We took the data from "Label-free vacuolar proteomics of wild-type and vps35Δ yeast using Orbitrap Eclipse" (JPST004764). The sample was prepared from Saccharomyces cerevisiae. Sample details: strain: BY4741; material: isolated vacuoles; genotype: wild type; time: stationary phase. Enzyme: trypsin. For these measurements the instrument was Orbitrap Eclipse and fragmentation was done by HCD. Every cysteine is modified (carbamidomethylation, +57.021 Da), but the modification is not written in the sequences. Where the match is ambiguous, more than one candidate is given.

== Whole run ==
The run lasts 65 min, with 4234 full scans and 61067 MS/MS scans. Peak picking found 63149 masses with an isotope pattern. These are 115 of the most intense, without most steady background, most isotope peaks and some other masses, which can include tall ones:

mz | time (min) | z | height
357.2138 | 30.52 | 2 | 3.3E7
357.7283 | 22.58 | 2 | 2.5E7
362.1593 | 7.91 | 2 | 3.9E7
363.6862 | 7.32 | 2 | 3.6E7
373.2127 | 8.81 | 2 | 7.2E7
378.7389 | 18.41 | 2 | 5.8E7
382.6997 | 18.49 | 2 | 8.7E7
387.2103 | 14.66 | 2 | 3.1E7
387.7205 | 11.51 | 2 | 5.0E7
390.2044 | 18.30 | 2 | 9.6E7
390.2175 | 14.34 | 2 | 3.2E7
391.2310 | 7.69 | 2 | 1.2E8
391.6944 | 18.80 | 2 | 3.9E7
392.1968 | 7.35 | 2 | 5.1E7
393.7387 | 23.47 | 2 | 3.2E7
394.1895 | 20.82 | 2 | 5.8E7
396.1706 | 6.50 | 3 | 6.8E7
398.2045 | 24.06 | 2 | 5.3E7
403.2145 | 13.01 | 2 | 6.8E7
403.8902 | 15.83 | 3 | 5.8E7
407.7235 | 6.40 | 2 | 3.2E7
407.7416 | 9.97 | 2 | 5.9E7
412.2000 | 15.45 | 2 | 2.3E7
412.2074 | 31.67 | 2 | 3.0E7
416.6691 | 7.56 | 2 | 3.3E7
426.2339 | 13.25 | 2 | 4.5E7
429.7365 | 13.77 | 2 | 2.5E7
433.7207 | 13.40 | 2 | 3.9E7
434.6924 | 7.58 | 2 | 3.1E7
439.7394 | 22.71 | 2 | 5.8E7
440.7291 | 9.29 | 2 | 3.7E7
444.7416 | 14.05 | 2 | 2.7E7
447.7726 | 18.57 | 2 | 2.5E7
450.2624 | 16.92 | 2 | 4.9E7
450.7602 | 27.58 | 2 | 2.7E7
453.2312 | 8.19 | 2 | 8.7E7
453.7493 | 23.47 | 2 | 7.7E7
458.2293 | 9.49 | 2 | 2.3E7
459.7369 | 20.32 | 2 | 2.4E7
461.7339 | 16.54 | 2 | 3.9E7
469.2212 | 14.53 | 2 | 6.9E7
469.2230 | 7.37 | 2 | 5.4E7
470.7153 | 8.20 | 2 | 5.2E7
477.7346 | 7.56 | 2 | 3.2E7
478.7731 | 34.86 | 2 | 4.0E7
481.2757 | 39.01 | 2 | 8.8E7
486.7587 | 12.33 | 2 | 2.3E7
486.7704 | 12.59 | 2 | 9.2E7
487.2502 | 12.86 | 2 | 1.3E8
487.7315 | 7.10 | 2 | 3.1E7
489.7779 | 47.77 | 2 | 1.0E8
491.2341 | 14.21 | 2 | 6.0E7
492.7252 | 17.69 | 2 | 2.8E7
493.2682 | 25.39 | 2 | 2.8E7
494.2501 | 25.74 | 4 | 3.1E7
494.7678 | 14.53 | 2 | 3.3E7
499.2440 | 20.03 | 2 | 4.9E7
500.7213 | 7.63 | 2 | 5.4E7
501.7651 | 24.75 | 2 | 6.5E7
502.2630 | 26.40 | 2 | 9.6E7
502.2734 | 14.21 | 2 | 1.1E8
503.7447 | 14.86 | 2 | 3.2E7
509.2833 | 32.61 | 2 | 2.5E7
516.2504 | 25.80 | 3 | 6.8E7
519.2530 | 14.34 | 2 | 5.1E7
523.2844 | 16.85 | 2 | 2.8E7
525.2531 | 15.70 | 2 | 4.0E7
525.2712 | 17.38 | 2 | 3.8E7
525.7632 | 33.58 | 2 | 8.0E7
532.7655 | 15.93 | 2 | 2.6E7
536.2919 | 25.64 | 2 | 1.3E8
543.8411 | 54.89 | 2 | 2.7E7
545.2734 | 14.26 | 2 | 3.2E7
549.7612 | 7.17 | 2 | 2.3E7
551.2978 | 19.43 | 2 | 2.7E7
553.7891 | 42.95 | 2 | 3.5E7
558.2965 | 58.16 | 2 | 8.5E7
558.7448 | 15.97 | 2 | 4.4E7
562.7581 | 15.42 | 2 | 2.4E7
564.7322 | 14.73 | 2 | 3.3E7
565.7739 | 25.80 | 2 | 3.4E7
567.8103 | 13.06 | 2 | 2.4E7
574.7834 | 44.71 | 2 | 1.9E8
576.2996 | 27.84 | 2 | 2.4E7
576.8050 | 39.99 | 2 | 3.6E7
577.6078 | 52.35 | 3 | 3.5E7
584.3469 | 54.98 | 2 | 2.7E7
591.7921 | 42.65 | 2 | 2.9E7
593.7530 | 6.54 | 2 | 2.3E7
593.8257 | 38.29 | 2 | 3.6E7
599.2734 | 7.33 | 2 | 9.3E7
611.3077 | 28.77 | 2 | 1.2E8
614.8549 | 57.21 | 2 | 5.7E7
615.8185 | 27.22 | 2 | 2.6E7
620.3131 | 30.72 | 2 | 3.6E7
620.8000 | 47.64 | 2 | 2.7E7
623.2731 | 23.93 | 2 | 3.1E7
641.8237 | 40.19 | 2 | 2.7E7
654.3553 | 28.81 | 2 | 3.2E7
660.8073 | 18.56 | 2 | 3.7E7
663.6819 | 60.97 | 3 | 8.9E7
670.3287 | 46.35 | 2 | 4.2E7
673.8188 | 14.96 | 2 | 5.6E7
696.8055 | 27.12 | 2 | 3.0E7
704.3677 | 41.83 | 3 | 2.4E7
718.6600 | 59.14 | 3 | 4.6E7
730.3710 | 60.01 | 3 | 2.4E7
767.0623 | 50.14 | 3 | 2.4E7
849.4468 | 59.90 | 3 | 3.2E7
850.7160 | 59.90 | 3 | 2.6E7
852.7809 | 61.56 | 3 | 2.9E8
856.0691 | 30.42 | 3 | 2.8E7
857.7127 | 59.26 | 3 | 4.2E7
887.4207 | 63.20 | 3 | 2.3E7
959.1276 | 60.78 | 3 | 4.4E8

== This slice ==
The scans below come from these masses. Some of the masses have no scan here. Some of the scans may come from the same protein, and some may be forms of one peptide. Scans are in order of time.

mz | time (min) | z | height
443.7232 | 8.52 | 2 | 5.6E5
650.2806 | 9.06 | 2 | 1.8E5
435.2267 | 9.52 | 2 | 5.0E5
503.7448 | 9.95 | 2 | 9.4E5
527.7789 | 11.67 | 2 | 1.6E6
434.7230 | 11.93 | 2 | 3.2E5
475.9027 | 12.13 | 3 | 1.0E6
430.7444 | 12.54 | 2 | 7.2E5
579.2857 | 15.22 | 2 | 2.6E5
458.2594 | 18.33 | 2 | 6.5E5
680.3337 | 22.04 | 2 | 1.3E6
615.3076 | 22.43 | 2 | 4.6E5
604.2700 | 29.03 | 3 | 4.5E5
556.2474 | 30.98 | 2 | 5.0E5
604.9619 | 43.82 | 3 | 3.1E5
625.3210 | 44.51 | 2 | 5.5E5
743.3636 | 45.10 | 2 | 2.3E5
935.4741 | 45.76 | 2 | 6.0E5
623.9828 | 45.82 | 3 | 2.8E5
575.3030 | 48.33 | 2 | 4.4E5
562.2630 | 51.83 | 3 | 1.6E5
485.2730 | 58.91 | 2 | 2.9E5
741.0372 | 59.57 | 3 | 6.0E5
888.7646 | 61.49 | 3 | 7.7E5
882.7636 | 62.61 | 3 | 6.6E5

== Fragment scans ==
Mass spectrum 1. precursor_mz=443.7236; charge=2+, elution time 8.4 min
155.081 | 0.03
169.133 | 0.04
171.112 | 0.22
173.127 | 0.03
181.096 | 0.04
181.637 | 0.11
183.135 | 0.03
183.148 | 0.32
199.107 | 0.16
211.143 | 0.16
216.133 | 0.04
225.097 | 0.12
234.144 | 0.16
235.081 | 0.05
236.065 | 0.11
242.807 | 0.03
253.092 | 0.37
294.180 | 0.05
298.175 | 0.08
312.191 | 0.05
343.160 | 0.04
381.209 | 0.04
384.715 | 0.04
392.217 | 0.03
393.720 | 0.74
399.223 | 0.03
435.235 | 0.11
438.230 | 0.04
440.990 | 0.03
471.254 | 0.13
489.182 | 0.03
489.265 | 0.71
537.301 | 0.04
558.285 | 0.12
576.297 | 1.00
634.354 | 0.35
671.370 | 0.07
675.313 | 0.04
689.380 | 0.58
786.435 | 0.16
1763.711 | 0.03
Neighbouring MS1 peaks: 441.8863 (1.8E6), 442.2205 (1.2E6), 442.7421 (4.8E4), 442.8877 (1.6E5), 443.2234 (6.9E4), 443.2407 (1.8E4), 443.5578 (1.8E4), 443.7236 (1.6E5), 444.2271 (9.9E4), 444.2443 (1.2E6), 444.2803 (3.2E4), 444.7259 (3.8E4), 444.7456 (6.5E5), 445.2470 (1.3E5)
Fragment matches: 225.097: a(2), 235.081: b(2)-H2O, 253.092: b(2), 294.180: y(2), 381.209: y(3), 438.230: y(4), 537.301: y(5), 634.354: y(6)
Possible sequences: {"DHPVGSFK": "99%"}
Protein: Vacuolar amino acid transporter 1 (AVT1, P47082)

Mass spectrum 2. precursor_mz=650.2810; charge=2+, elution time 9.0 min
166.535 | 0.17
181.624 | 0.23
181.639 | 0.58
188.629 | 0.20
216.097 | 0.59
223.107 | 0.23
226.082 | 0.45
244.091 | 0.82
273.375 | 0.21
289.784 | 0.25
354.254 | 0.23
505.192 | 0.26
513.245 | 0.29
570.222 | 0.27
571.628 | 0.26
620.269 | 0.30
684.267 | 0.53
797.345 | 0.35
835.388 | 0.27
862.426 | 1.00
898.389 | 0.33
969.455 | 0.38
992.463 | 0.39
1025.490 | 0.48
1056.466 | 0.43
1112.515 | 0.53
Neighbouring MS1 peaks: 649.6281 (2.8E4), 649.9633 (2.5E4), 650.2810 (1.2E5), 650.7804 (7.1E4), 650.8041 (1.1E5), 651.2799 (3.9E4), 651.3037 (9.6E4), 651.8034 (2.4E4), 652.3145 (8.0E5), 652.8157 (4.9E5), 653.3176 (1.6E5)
Fragment matches: 216.097: a(2), 226.082: b(2)-H2O, 244.091: b(2), 570.222: y(4), 620.269: y(5)-CH4SO, 684.267: y(5), 797.345: y(6), 898.389: y(7), 969.455: y(8), 992.463: y(9)-CH4SO, 1056.466: y(9)
Possible sequences: {"NESATINEM(ox)M(ox)K": "99%"}
Protein: Fatty acid synthase subunit alpha (FAS2, P19097)

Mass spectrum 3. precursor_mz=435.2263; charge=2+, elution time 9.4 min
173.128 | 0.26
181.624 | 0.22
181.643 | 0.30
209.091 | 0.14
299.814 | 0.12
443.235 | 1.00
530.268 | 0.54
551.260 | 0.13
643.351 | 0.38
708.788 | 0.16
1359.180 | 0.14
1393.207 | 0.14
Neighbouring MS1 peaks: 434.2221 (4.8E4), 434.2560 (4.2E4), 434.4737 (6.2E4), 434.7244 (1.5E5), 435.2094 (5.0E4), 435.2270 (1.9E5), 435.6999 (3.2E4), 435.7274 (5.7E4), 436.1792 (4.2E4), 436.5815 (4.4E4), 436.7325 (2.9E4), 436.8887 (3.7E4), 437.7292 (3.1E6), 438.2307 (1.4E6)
Fragment matches: 209.091: b(2)-H2O, 443.235: y(4), 530.268: y(5), 643.351: y(6)
Possible sequences: {"EPLSPNGR": "90%"}
Protein: Vacuolar amino acid transporter 1 (AVT1, P47082)

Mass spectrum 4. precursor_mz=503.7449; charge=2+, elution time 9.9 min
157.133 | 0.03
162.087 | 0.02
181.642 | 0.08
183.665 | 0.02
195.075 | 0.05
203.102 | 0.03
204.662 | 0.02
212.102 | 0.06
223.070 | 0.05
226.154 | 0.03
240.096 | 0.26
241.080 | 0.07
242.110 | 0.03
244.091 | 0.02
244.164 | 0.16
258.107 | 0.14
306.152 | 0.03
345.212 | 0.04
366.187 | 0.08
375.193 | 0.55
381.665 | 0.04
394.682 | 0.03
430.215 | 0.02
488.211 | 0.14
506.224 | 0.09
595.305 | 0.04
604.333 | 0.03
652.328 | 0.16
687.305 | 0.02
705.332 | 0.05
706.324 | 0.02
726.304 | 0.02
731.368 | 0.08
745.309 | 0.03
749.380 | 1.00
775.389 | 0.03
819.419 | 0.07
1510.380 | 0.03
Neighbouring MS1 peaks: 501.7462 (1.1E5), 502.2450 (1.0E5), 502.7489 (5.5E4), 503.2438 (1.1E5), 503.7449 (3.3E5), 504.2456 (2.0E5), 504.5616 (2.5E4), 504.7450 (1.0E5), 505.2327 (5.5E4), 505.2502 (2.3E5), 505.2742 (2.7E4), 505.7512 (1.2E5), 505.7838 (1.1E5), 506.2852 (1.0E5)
Fragment matches: 226.154: y(2)-H2O, 240.096: b(2)-H2O, 241.080: b(2)-NH3, 244.164: y(2), 258.107: b(2), 345.212: y(3), 366.187: y(7)-H2O^2, 375.193: y(7)^2, 430.215: y(8)-H2O^2, 506.224: internal PGSYT, 595.305: y(5), 652.328: y(6), 731.368: y(7)-H2O, 745.309: b(7)-H2O, 749.380: y(7)
Possible sequences: {"EQPGSYTPK": "99%"}
Protein: Vacuolar protein sorting-associated protein 29 (VPS29, P38759)

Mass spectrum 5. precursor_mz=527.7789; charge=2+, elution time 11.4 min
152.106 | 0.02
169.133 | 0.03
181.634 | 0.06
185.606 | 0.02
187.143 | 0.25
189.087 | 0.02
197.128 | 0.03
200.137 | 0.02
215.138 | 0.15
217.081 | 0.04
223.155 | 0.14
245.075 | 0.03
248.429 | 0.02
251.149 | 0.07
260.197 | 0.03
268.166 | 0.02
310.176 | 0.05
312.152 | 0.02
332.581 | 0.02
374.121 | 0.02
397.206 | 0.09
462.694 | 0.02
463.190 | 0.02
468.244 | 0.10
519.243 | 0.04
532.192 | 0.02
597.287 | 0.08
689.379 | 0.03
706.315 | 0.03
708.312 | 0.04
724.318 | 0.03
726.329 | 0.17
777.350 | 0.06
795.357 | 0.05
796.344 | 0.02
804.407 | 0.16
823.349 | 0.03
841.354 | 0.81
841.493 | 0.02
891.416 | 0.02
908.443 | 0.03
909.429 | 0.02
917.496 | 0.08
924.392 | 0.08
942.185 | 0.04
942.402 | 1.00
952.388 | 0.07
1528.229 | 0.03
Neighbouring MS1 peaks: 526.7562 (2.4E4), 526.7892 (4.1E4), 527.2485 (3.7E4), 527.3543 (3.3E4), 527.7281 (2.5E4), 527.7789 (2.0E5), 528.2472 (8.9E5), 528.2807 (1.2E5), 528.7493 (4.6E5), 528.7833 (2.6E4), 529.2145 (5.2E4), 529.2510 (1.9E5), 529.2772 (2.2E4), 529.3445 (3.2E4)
Fragment matches: 223.155: a(2), 251.149: b(2), 260.197: y(2), 689.379: y(7), 706.315: b(7)-H2O, 724.318: b(7), 777.350: b(8)-H2O, 795.357: b(8), 804.407: y(8), 908.443: b(9), 917.496: y(9)
Possible sequences: {"HIDEAASAIK": "99%"}
Protein: Vacuolar amino acid transporter 1 (AVT1, P47082)

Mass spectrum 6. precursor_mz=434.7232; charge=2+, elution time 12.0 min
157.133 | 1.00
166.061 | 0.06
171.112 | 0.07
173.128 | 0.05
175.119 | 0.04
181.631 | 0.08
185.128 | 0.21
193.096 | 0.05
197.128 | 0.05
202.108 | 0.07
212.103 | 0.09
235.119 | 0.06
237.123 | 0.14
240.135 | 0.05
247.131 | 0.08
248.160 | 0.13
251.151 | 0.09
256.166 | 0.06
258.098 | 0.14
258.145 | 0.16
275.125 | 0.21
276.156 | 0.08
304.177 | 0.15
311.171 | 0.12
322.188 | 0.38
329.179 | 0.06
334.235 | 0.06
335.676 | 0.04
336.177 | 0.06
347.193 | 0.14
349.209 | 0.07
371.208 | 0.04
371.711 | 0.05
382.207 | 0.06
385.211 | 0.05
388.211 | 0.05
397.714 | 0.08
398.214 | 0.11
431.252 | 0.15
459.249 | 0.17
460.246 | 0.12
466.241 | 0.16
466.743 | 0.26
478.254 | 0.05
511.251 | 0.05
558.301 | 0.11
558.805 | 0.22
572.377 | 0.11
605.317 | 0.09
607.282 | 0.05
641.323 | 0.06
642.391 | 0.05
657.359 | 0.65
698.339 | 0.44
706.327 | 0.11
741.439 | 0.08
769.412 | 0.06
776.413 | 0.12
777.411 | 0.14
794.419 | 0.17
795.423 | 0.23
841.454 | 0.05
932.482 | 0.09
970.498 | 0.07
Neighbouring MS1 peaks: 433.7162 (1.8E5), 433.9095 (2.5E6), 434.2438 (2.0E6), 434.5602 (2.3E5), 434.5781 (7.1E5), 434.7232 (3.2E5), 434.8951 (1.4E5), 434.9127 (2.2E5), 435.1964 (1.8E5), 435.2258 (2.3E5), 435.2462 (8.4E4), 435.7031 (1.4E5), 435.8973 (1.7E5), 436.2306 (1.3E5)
Fragment matches: 171.112: b(2), 248.160: y(2), 349.209: y(3), 460.246: y(4)-H2O, 478.254: y(4), 641.323: y(5), 698.339: y(6)
Possible sequences: {"GLGYETTK": "90%"}
Protein: Protein transport protein USE1 (USE1, P53146)

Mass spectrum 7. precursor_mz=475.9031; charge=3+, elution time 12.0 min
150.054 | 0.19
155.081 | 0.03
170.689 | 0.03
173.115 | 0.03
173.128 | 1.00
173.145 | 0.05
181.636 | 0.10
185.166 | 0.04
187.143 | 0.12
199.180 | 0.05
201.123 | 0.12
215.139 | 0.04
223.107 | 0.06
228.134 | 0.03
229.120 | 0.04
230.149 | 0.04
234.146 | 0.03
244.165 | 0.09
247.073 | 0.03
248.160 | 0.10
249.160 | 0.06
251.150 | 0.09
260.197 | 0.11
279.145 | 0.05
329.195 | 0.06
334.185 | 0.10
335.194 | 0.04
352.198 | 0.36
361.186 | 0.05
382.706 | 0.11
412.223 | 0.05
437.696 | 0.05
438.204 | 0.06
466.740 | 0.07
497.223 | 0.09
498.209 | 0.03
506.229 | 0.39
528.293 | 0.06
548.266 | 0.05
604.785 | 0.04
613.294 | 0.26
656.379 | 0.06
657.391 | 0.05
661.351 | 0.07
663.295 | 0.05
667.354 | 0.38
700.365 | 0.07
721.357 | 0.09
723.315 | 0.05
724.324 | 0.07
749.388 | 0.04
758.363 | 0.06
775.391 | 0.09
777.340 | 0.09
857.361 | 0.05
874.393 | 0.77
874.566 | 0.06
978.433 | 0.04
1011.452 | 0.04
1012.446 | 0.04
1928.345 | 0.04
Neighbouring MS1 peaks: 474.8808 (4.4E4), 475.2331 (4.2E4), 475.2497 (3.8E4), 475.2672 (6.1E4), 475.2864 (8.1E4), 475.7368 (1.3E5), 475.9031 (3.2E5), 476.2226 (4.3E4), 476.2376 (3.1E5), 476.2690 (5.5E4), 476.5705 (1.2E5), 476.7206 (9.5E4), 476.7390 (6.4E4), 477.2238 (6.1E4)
Fragment matches: 173.128: a(2), 187.143: internal IT-CO, 201.123: b(2), 215.139: internal IT, 230.149: y(2)-H2O, 248.160: y(2), 251.150: internal IH, 334.185: internal TIH-H2O, 352.198: internal TIH, 437.696: y(8)^2, 497.223: y(9)-H2O^2, 506.229: y(9)^2, 548.266: y(5), 604.785: y(11)-NH3^2, 613.294: y(11)^2, 663.295: y(6), 777.340: y(7), 857.361: y(8)-NH3, 874.393: y(8), 1011.452: y(9), 1012.446: y(9) iso1
Possible sequences: {"SITIHPNDGNETK": "99%"}
Protein: GTP-binding protein YPT52 (YPT52, P36018)

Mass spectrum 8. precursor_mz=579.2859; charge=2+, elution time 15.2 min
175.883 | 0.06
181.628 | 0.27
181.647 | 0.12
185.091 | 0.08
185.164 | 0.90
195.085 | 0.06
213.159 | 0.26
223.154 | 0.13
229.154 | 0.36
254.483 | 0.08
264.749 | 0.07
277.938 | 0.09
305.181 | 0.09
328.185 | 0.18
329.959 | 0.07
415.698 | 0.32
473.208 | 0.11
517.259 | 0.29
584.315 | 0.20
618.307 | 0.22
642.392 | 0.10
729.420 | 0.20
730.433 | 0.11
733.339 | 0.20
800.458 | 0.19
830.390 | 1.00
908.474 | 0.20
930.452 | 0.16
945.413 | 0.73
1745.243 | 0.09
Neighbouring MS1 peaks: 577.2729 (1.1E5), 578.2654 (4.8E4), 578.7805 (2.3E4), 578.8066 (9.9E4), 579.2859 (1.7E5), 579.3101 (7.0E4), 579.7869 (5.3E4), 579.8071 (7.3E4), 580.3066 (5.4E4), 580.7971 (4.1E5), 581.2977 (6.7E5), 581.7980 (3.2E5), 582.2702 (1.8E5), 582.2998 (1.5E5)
Fragment matches: 185.164: a(2), 213.159: b(2), 305.181: y(3), 328.185: b(3), 415.698: y(8)^2, 473.208: y(9)^2, 517.259: y(5), 618.307: y(6), 733.339: y(7), 830.390: y(8), 945.413: y(9)
Possible sequences: {"LVDPDTPDSAK": "99%"}
Protein: Beta-glucan synthesis-associated protein SKN1 (SKN1, P33336)

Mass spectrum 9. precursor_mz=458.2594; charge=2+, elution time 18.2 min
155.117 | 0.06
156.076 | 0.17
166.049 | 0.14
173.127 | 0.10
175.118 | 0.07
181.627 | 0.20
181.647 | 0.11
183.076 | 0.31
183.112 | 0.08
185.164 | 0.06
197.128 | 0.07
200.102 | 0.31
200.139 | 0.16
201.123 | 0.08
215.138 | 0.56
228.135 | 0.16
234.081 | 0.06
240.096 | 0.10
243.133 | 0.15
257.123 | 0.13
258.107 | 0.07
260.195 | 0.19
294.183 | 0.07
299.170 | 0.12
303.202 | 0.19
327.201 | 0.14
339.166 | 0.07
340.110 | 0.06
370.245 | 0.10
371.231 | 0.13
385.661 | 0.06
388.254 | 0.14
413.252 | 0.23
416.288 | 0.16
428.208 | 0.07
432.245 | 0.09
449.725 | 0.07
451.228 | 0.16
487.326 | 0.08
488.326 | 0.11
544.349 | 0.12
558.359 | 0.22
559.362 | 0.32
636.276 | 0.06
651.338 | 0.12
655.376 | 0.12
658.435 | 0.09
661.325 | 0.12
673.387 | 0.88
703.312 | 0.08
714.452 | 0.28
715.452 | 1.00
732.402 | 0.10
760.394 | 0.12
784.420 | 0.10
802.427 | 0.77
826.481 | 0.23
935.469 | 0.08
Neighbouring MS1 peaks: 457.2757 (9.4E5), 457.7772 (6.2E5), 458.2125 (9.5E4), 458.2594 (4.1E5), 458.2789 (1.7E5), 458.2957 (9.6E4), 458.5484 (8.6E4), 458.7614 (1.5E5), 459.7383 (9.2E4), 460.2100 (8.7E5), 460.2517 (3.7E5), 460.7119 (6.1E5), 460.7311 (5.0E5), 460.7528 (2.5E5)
Fragment matches: 215.138: a(2), 243.133: b(2), 299.170: internal QLG, 303.202: y(3), 416.288: y(4), 544.349: y(5), 655.376: y(6)-H2O, 673.387: y(6), 784.420: y(7)-H2O, 802.427: y(7)
Possible sequences: {"LEEQLGVK": "99%"}
Protein: Nucleus-vacuole junction protein 2 (NVJ2, Q06833)

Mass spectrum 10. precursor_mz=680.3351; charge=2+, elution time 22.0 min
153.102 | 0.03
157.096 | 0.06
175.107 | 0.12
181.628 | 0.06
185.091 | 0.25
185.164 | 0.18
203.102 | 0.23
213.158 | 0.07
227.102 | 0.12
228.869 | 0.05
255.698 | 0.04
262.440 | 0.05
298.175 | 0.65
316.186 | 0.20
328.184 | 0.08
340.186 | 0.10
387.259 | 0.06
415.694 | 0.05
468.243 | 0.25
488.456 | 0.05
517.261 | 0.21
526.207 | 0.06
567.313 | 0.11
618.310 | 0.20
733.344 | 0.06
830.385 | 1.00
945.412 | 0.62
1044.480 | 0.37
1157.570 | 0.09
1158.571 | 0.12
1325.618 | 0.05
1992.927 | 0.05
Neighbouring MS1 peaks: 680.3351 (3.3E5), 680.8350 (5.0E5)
Relative to scan 8, this peptide measures about 202.10 Da heavier. Recurring here: scan 8's y(5), y(6), y(8), y(8)^2 and y(9).
Fragment matches: 175.107: a(2), 185.091: b(2)-H2O, 185.164: internal LV-CO, 203.102: b(2), 213.158: internal LV, 298.175: b(3)-H2O, 316.186: b(3), 328.184: internal LVD, 415.694: y(8)^2, 517.261: y(5), 618.310: y(6), 830.385: y(8), 945.412: y(9), 1044.480: y(10), 1157.570: y(11), 1158.571: y(11) iso1
Possible sequences: {"TTLVDPDTPDSAK": "99%"}
Protein: Beta-glucan synthesis-associated protein SKN1 (SKN1, P33336)

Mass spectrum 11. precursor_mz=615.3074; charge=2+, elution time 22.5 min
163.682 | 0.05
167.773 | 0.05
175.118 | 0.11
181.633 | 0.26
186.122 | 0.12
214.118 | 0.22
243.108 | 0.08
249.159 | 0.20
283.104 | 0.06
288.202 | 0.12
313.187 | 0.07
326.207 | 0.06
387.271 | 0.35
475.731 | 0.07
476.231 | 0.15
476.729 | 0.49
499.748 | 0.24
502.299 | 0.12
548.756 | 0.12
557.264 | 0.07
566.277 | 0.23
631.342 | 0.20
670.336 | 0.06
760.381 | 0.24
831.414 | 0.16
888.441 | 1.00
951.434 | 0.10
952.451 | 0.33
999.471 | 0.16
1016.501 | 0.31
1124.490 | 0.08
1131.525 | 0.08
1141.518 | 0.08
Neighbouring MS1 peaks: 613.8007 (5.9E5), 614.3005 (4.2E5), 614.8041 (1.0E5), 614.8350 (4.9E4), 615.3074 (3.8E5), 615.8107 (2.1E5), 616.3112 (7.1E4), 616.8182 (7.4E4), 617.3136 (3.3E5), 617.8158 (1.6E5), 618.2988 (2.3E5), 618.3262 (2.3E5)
Fragment matches: 186.122: a(2), 214.118: b(2), 243.108: internal NQ, 288.202: y(2), 387.271: y(3), 499.748: y(9)-H2O^2, 502.299: y(4), 557.264: y(10)-NH3^2, 631.342: y(5), 760.381: y(6), 831.414: y(7), 888.441: y(8), 999.471: y(9)-NH3, 1016.501: y(9)
Possible sequences: {"VNQGAEEDVRI": "99%"}
Protein: Phospho-2-dehydro-3-deoxyheptonate aldolase, tyrosine-inhibited (ARO4, P32449)

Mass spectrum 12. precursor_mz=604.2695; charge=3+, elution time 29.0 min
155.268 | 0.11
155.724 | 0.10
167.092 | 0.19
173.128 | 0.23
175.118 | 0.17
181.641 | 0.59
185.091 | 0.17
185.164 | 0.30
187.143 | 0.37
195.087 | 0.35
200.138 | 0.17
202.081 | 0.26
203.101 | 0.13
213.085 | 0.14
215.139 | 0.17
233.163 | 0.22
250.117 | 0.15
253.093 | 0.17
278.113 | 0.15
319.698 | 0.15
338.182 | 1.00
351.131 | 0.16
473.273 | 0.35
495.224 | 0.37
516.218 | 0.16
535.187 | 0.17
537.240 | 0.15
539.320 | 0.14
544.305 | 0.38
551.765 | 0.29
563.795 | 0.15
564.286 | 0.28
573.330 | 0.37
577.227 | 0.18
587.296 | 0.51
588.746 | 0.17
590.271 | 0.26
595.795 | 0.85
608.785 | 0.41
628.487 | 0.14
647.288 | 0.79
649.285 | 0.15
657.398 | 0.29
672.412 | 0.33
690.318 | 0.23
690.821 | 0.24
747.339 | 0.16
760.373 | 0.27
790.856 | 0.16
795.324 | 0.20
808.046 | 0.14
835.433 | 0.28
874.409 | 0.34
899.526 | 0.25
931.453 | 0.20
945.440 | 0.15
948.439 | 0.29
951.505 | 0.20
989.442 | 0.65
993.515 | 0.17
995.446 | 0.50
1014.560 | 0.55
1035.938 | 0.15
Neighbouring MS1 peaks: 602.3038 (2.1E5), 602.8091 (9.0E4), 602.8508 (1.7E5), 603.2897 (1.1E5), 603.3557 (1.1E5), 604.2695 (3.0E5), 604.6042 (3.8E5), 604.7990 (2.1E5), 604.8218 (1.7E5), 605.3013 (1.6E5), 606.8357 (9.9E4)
Fragment matches: 175.118: y(1), 203.101: a(2), 213.085: b(2)-H2O, 338.182: y(2), 495.224: y(8)^2, 551.765: y(9)^2, 577.227: b(5)-H2O, 590.271: y(4), 608.785: y(10)^2, 647.288: y(5), 690.318: y(11)^2, 690.821: y(11)^2 iso1, 747.339: y(12)^2, 760.373: y(6), 790.856: y(13)^2, 874.409: y(7), 989.442: y(8)
Possible sequences: {"ETSNYNIDNLGHDYR": "99%"}
Protein: GPI ethanolamine phosphate transferase 3 (GPI13, Q07830)

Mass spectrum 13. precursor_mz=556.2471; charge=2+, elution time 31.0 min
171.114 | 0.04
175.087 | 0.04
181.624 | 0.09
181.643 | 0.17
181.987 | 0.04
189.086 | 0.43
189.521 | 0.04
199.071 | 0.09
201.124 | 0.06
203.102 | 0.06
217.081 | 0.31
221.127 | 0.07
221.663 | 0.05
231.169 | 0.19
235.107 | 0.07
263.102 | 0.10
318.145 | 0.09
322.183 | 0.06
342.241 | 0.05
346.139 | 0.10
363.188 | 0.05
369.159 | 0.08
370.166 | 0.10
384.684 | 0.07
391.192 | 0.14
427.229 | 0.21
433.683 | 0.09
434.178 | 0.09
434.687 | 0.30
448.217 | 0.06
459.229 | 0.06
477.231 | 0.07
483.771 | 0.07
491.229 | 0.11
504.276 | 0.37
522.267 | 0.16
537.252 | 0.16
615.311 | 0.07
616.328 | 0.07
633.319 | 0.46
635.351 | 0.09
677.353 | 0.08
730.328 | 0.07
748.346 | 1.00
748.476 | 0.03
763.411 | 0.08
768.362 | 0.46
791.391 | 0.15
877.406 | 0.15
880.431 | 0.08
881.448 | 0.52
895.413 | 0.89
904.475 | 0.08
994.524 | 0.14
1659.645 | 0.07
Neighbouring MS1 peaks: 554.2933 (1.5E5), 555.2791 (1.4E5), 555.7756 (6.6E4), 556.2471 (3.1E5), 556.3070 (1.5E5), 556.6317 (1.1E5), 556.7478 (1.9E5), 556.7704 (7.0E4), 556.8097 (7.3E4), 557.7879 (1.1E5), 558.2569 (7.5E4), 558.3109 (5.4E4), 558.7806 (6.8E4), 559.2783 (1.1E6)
Fragment matches: 189.086: a(2), 199.071: b(2)-H2O, 217.081: b(2), 235.107: internal FD-CO, 263.102: internal FD, 346.139: b(3)-H2O, 391.192: y(3), 504.276: y(4), 615.311: y(5)-H2O, 633.319: y(5), 730.328: y(6)-H2O, 748.346: y(6), 877.406: b(7), 895.413: y(7)
Possible sequences: {"DTFDELRES": "99%"}
Protein: GTP-binding protein YPT52 (YPT52, P36018)

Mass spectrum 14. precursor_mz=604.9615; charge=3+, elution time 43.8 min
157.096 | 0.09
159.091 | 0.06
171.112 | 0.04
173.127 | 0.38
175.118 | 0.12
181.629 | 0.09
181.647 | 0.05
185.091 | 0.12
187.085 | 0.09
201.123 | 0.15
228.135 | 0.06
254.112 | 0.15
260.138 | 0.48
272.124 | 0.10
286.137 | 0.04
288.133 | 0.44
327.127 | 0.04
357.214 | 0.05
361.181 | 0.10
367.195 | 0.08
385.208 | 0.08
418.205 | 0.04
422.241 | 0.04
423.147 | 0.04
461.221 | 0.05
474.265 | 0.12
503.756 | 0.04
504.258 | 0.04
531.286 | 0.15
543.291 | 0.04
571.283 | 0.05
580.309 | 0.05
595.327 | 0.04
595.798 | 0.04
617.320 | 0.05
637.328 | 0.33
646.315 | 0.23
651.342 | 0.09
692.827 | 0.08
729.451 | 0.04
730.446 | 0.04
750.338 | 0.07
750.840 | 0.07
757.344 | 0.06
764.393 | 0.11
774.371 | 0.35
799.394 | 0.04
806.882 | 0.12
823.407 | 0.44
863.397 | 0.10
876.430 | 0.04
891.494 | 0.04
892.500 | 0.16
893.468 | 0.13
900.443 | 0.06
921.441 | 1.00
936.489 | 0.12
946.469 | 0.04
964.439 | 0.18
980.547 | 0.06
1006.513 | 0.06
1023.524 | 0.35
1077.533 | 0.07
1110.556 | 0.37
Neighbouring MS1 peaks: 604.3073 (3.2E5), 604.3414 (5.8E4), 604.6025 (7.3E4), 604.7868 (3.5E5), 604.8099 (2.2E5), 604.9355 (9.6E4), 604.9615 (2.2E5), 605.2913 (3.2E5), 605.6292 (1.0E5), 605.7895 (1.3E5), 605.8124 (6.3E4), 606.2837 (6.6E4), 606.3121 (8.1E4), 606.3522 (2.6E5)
Fragment matches: 173.127: a(2), 201.123: b(2), 260.138: y(4)-H2O^2, 422.241: y(3), 692.827: y(11)^2, 750.338: y(12)^2, 750.840: y(12)^2 iso1, 799.394: y(6)-CH4SO, 806.882: y(13)^2, 863.397: y(6), 900.443: y(7)-CH4SO, 964.439: y(7), 1077.533: y(8)
Possible sequences: {"SLIDSGYLTYYDM(ox)KK": "99%"}
Protein: Altered inheritance of mitochondria protein 6 (AIM6, Q07716)

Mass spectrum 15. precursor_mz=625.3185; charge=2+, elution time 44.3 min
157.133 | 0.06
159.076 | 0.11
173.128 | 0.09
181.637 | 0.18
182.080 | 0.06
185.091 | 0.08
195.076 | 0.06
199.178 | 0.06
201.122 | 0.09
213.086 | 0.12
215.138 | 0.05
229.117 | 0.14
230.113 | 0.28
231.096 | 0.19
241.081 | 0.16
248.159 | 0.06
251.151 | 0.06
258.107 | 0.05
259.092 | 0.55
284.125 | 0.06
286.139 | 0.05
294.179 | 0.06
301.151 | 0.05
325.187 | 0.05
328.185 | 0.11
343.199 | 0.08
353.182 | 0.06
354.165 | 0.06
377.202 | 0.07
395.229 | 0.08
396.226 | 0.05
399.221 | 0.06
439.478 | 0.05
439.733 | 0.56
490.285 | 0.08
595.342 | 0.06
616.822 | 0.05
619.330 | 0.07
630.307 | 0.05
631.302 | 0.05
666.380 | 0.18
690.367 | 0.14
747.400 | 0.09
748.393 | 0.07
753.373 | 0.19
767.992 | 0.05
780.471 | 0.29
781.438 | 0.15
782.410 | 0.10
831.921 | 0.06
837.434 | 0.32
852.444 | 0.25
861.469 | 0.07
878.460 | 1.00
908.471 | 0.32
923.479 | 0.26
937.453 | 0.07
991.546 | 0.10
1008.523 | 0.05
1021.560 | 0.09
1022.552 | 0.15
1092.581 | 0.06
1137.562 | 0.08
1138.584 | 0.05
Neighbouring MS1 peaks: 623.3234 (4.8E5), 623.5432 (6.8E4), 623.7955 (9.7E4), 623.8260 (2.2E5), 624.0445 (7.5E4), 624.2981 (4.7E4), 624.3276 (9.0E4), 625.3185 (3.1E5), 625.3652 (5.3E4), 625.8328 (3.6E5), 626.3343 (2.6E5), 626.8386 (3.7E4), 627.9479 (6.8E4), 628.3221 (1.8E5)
Fragment matches: 231.096: a(2), 241.081: b(2)-H2O, 248.159: y(2), 259.092: b(2), 284.125: internal PDA, 354.165: b(3)-H2O, 395.229: y(3), 439.733: y(8)^2, 595.342: y(5), 631.302: internal PDASLF, 666.380: y(6), 878.460: y(8), 991.546: y(9)
Possible sequences: {"EELPDASLFTK": "99%"}
Protein: Nucleus-vacuole junction protein 2 (NVJ2, Q06833)

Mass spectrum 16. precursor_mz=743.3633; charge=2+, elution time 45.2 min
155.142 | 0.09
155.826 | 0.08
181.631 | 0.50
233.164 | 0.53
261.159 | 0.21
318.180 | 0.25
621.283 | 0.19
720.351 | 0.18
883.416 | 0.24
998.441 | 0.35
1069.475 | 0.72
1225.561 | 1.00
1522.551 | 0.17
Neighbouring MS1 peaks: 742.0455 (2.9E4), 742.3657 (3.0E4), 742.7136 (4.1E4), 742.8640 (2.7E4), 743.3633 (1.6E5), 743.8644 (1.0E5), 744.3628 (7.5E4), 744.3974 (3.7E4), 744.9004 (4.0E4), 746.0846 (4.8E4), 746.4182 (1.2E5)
Fragment matches: 233.164: a(2), 261.159: b(2), 318.180: b(3), 621.283: y(5), 720.351: y(6), 883.416: y(7), 998.441: y(8), 1069.475: y(9), 1225.561: y(11)
Possible sequences: {"FIGVADYVSEETR": "99%"}
Protein: Endoplasmic oxidoreductin-1 (ERO1, Q03103)

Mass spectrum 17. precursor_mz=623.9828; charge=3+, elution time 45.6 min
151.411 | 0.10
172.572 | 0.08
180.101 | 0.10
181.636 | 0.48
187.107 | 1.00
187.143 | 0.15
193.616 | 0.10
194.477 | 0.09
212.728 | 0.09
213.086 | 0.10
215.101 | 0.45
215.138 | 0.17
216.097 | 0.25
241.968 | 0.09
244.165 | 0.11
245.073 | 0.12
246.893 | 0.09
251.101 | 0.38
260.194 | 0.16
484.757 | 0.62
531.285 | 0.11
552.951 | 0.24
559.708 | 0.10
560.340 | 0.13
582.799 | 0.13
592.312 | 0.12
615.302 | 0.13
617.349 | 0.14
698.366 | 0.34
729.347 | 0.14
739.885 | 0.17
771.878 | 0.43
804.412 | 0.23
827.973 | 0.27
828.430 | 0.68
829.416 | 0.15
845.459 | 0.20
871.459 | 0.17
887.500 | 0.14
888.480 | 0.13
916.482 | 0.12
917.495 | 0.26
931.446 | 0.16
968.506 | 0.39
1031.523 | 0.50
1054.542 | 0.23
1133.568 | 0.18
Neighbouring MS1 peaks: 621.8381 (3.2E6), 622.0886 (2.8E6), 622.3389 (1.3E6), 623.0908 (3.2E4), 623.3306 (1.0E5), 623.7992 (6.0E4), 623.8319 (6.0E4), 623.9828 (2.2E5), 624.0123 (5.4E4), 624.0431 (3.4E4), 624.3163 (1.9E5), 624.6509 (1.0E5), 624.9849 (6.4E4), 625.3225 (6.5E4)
Relative to scan 5, this peptide measures about 815.38 Da heavier. Shared peaks include that scan's y(2), y(8) and y(9).
Fragment matches: 187.107: a(2), 215.101: b(2), 260.194: y(2), 560.340: y(6), 582.799: y(11)-H2O^2, 698.366: y(13)^2, 739.885: y(14)-CH4SO^2, 771.878: y(14)^2, 804.412: y(8), 828.430: y(15)^2, 917.495: y(9), 1054.542: y(10)
Possible sequences: {"DVLM(ox)NVQHIDEAASAIK": "99%"}
Protein: Vacuolar amino acid transporter 1 (AVT1, P47082)

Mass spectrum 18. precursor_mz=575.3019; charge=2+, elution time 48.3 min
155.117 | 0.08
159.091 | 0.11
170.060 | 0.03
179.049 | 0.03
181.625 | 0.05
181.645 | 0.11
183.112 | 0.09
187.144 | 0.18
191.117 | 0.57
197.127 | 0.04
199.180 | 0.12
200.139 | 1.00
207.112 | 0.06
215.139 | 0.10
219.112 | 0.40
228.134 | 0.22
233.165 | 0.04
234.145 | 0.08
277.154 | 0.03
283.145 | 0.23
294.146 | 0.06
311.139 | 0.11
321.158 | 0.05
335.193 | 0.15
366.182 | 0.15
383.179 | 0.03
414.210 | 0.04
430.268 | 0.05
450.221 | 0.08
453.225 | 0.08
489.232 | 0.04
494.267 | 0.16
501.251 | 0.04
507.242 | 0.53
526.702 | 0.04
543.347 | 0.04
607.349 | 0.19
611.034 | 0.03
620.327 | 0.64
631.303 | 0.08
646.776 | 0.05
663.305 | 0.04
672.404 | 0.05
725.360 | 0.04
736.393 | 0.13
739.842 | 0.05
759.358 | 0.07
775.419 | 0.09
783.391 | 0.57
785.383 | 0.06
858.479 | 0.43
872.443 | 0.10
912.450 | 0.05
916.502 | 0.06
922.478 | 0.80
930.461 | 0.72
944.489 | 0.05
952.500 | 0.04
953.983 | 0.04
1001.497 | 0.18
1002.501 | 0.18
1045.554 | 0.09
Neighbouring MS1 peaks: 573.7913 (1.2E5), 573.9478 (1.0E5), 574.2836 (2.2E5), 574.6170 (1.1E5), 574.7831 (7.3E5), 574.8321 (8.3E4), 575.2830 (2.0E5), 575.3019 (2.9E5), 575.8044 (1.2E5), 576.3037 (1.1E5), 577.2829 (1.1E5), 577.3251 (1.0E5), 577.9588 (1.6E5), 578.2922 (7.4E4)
Fragment matches: 159.091: imm(W), 200.139: a(2), 228.134: b(2), 294.146: y(2), 414.210: b(3), 430.268: y(4)-CH4SO, 453.225: y(7)-NH3^2, 494.267: y(4), 543.347: y(5)-CH4SO, 607.349: y(5), 725.360: b(6)-H2O, 736.393: y(6), 922.478: y(7)
Possible sequences: {"NIWELSLM(ox)K": "99%"}
Protein: Endoplasmic oxidoreductin-1 (ERO1, Q03103)
Further peaks fit a co-eluting peptide: FAFYLGDTSK, 2+, precursor 574.78. Ions: 219.112: b(2), 234.145: y(2), 335.193: y(3), 366.182: b(3), 450.221: y(4), 507.242: y(5), 620.327: y(6), 783.391: y(7), 930.461: y(8), 1001.497: y(9)

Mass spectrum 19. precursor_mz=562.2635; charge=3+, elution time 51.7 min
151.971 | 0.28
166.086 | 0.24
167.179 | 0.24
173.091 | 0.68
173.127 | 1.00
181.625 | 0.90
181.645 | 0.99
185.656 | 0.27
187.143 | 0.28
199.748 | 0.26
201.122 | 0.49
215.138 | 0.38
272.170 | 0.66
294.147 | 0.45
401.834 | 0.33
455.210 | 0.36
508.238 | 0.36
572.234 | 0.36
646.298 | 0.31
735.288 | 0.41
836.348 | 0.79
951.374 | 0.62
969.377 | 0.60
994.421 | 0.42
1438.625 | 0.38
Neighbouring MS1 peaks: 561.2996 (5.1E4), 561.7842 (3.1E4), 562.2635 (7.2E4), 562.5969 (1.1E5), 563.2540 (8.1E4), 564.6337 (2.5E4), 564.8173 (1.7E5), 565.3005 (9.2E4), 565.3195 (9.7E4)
Compared with scan 14, the neutral mass is about 128.09 Da lighter. Shared peaks include that scan's b(2). Shifted by that mass: scan 14's y(3) to 294.147 (y(2) here), y(7) to 836.348 (y(6) here).
Fragment matches: 173.127: a(2), 201.122: b(2), 294.147: y(2), 508.238: y(4)-CH4SO, 572.234: y(4), 836.348: y(6)
Possible sequences: {"SLIDSGYLTYYDM(ox)K": "90%"}
Protein: Altered inheritance of mitochondria protein 6 (AIM6, Q07716)

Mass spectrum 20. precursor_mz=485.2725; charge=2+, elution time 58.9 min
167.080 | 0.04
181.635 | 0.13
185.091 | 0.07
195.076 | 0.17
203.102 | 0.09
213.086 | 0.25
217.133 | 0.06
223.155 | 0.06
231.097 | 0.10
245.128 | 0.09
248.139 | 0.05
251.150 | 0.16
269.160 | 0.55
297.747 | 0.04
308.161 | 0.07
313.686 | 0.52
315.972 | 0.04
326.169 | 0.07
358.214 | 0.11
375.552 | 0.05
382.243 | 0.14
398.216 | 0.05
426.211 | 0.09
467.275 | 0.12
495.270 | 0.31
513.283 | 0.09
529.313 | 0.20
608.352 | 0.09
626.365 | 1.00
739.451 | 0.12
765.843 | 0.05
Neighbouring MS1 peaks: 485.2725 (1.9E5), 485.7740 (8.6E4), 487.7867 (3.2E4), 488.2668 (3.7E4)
Fragment matches: 203.102: a(2), 213.086: b(2)-H2O, 217.133: internal PF-CO, 231.097: b(2), 245.128: internal PF, 251.150: y(2)-H2O, 269.160: y(2), 313.686: y(5)^2, 326.169: b(3)-H2O, 358.214: internal IPF, 382.243: y(3), 398.216: internal FLH, 495.270: internal PFLH, 529.313: y(4), 626.365: y(5), 739.451: y(6)
Possible sequences: {"ETIPFLHL": "99%"}
Protein: Fatty acid synthase subunit alpha (FAS2, P19097)

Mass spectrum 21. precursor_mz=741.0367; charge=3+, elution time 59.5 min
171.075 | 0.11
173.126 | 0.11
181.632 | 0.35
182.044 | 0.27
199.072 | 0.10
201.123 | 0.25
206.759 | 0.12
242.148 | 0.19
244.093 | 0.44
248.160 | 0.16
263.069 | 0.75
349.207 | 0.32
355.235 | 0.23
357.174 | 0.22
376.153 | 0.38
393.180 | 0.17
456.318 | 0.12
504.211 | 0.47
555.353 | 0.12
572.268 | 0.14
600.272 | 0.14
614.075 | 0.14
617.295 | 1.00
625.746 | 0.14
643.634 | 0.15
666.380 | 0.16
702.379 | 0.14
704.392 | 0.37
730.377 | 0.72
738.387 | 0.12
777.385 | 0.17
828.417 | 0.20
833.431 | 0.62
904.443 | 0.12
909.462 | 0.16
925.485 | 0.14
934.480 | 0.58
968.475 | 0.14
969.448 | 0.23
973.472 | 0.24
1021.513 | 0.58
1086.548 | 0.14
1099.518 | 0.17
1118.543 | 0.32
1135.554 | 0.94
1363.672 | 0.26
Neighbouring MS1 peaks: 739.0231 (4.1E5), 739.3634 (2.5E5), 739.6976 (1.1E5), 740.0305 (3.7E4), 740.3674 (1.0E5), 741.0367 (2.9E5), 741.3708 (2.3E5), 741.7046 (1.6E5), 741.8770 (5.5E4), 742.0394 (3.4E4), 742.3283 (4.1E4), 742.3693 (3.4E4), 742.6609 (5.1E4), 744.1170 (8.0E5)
Fragment matches: 199.072: b(2)-CH4SO, 242.148: internal LQ, 244.093: internal QD, 248.160: y(2), 263.069: b(2), 349.207: y(3), 355.235: internal LQL, 357.174: internal IQD, 376.153: b(3), 504.211: b(4), 600.272: b(5)-NH3, 617.295: b(5), 666.380: b(6)-CH4SO, 702.379: a(6), 704.392: y(6), 730.377: b(6), 833.431: y(7), 909.462: b(8)-CH4SO, 934.480: y(8), 973.472: b(8), 1021.513: y(9), 1086.548: b(9), 1135.554: y(10), 1363.672: y(12)
Possible sequences: {"DM(ox)LQLIQDINSTENQLTTK": "99%"}
Protein: Nucleus-vacuole junction protein 2 (NVJ2, Q06833)

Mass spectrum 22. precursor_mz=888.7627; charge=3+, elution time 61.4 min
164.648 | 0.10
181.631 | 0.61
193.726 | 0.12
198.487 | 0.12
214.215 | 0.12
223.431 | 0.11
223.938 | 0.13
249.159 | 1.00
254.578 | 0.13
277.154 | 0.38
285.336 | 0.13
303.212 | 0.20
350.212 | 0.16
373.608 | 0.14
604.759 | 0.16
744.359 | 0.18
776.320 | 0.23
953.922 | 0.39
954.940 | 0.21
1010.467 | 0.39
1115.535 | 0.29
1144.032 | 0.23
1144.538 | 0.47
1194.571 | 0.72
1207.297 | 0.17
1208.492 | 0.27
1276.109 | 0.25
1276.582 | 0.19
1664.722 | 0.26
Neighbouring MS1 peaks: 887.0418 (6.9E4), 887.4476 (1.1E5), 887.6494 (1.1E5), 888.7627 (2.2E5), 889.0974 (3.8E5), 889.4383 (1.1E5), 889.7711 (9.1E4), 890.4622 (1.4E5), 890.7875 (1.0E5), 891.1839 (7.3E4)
Fragment matches: 249.159: a(2), 277.154: b(2), 303.212: y(2), 350.212: a(3), 604.759: y(10)^2, 776.320: y(13)^2, 953.922: y(16)^2, 1010.467: y(17)^2, 1115.535: y(19)^2, 1144.032: y(20)^2, 1144.538: y(20)^2 iso1, 1194.571: y(21)^2, 1208.492: y(10), 1276.109: y(22)^2, 1664.722: y(14)
Possible sequences: {"LYTGPLLEILDEVNCQDSDADRK": "90%"}
Protein: Altered inheritance of mitochondria protein 6 (AIM6, Q07716)

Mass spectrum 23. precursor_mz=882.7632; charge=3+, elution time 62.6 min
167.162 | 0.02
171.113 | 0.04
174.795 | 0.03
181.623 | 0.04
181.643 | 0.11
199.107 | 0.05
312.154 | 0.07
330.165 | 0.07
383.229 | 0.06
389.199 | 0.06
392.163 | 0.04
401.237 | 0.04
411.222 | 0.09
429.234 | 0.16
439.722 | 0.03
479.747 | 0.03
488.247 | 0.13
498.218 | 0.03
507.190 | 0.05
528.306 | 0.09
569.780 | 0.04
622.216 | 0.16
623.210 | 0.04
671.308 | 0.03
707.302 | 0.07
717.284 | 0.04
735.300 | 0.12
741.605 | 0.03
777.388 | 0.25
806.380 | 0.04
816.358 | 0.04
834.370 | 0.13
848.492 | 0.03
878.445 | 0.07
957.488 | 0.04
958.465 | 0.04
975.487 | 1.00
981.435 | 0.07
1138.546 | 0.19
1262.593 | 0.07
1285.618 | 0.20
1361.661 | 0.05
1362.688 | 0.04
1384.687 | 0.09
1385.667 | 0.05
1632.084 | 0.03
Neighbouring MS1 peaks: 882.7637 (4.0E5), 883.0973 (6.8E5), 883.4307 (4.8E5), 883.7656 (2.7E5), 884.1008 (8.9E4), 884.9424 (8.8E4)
Fragment matches: 171.113: internal PT-CO, 199.107: internal PT, 312.154: b(3)-H2O, 330.165: b(3), 389.199: y(6)^2, 392.163: internal PFM(ox), 401.237: a(4), 411.222: b(4)-H2O, 429.234: b(4), 439.722: y(7)^2, 488.247: y(8)^2, 507.190: internal PFM(ox)D, 528.306: b(5), 569.780: y(9)^2, 622.216: internal PFM(ox)DD, 735.300: internal PFM(ox)DDI, 777.388: y(6), 958.465: y(8)-NH3, 975.487: y(8), 1138.546: y(9), 1262.593: b(11), 1285.618: y(10), 1361.661: b(12), 1384.687: y(11)
Possible sequences: {"ESLVVPFM(ox)DDIVFYPTPNEVYR": "90%"}
Protein: Nucleus-vacuole junction protein 2 (NVJ2, Q06833)

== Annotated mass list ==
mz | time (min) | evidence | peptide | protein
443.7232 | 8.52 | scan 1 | DHPVGSFK | AVT1
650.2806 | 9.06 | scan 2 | NESATINEM(ox)M(ox)K | FAS2
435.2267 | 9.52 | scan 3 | EPLSPNGR | AVT1
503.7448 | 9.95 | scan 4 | EQPGSYTPK | VPS29
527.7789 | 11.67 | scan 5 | HIDEAASAIK | AVT1
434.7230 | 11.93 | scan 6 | GLGYETTK | USE1
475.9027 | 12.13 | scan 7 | SITIHPNDGNETK | YPT52
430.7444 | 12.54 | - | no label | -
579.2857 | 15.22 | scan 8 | LVDPDTPDSAK | SKN1
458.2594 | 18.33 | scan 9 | LEEQLGVK | NVJ2
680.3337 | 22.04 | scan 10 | TTLVDPDTPDSAK | SKN1
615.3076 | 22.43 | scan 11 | VNQGAEEDVRI | ARO4
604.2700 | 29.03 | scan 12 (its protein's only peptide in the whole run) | ETSNYNIDNLGHDYR | GPI13 (rests on one peptide)
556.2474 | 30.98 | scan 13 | DTFDELRES | YPT52
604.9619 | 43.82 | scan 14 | SLIDSGYLTYYDM(ox)KK | AIM6
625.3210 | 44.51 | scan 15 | EELPDASLFTK | NVJ2
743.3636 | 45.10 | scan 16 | FIGVADYVSEETR | ERO1
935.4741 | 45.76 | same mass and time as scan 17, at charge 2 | DVLM(ox)NVQHIDEAASAIK | AVT1
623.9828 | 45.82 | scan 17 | DVLM(ox)NVQHIDEAASAIK | AVT1
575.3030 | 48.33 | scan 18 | NIWELSLM(ox)K | ERO1
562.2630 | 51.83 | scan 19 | SLIDSGYLTYYDM(ox)K | AIM6
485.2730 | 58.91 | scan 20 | ETIPFLHL | FAS2
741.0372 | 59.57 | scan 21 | DM(ox)LQLIQDINSTENQLTTK | NVJ2
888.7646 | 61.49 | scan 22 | LYTGPLLEILDEVNCQDSDADRK | AIM6
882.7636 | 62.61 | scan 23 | ESLVVPFM(ox)DDIVFYPTPNEVYR | NVJ2

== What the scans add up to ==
- Scans 1, 3, 5 and 17: 4 peptides of Vacuolar amino acid transporter 1 (AVT1, P47082). These scans cover residues 5-12, 53-60 and 496-512 of its 602 residues.
- Scans 2 and 20: 2 peptides of Fatty acid synthase subunit alpha (FAS2, P19097). These scans cover residues 633-640 and 1552-1562 of its 1887 residues.
- Scans 7 and 13: 2 peptides of GTP-binding protein YPT52 (YPT52, P36018). These scans cover residues 26-34 and 44-56 of its 234 residues.
- Scans 8 and 10: 2 peptides of Beta-glucan synthesis-associated protein SKN1 (SKN1, P33336). These scans cover residues 356-368 of its 771 residues.
- Scans 9, 15, 21 and 23: 4 peptides of Nucleus-vacuole junction protein 2 (NVJ2, Q06833). These scans cover residues 72-79, 176-186, 291-309 and 482-503 of its 770 residues.
- Scans 14, 19 and 22: 3 peptides of Altered inheritance of mitochondria protein 6 (AIM6, Q07716). These scans cover residues 171-193 and 230-244 of its 390 residues.
- Scans 16 and 18: 2 peptides of Endoplasmic oxidoreductin-1 (ERO1, Q03103). These scans cover residues 525-533 and 541-553 of its 563 residues.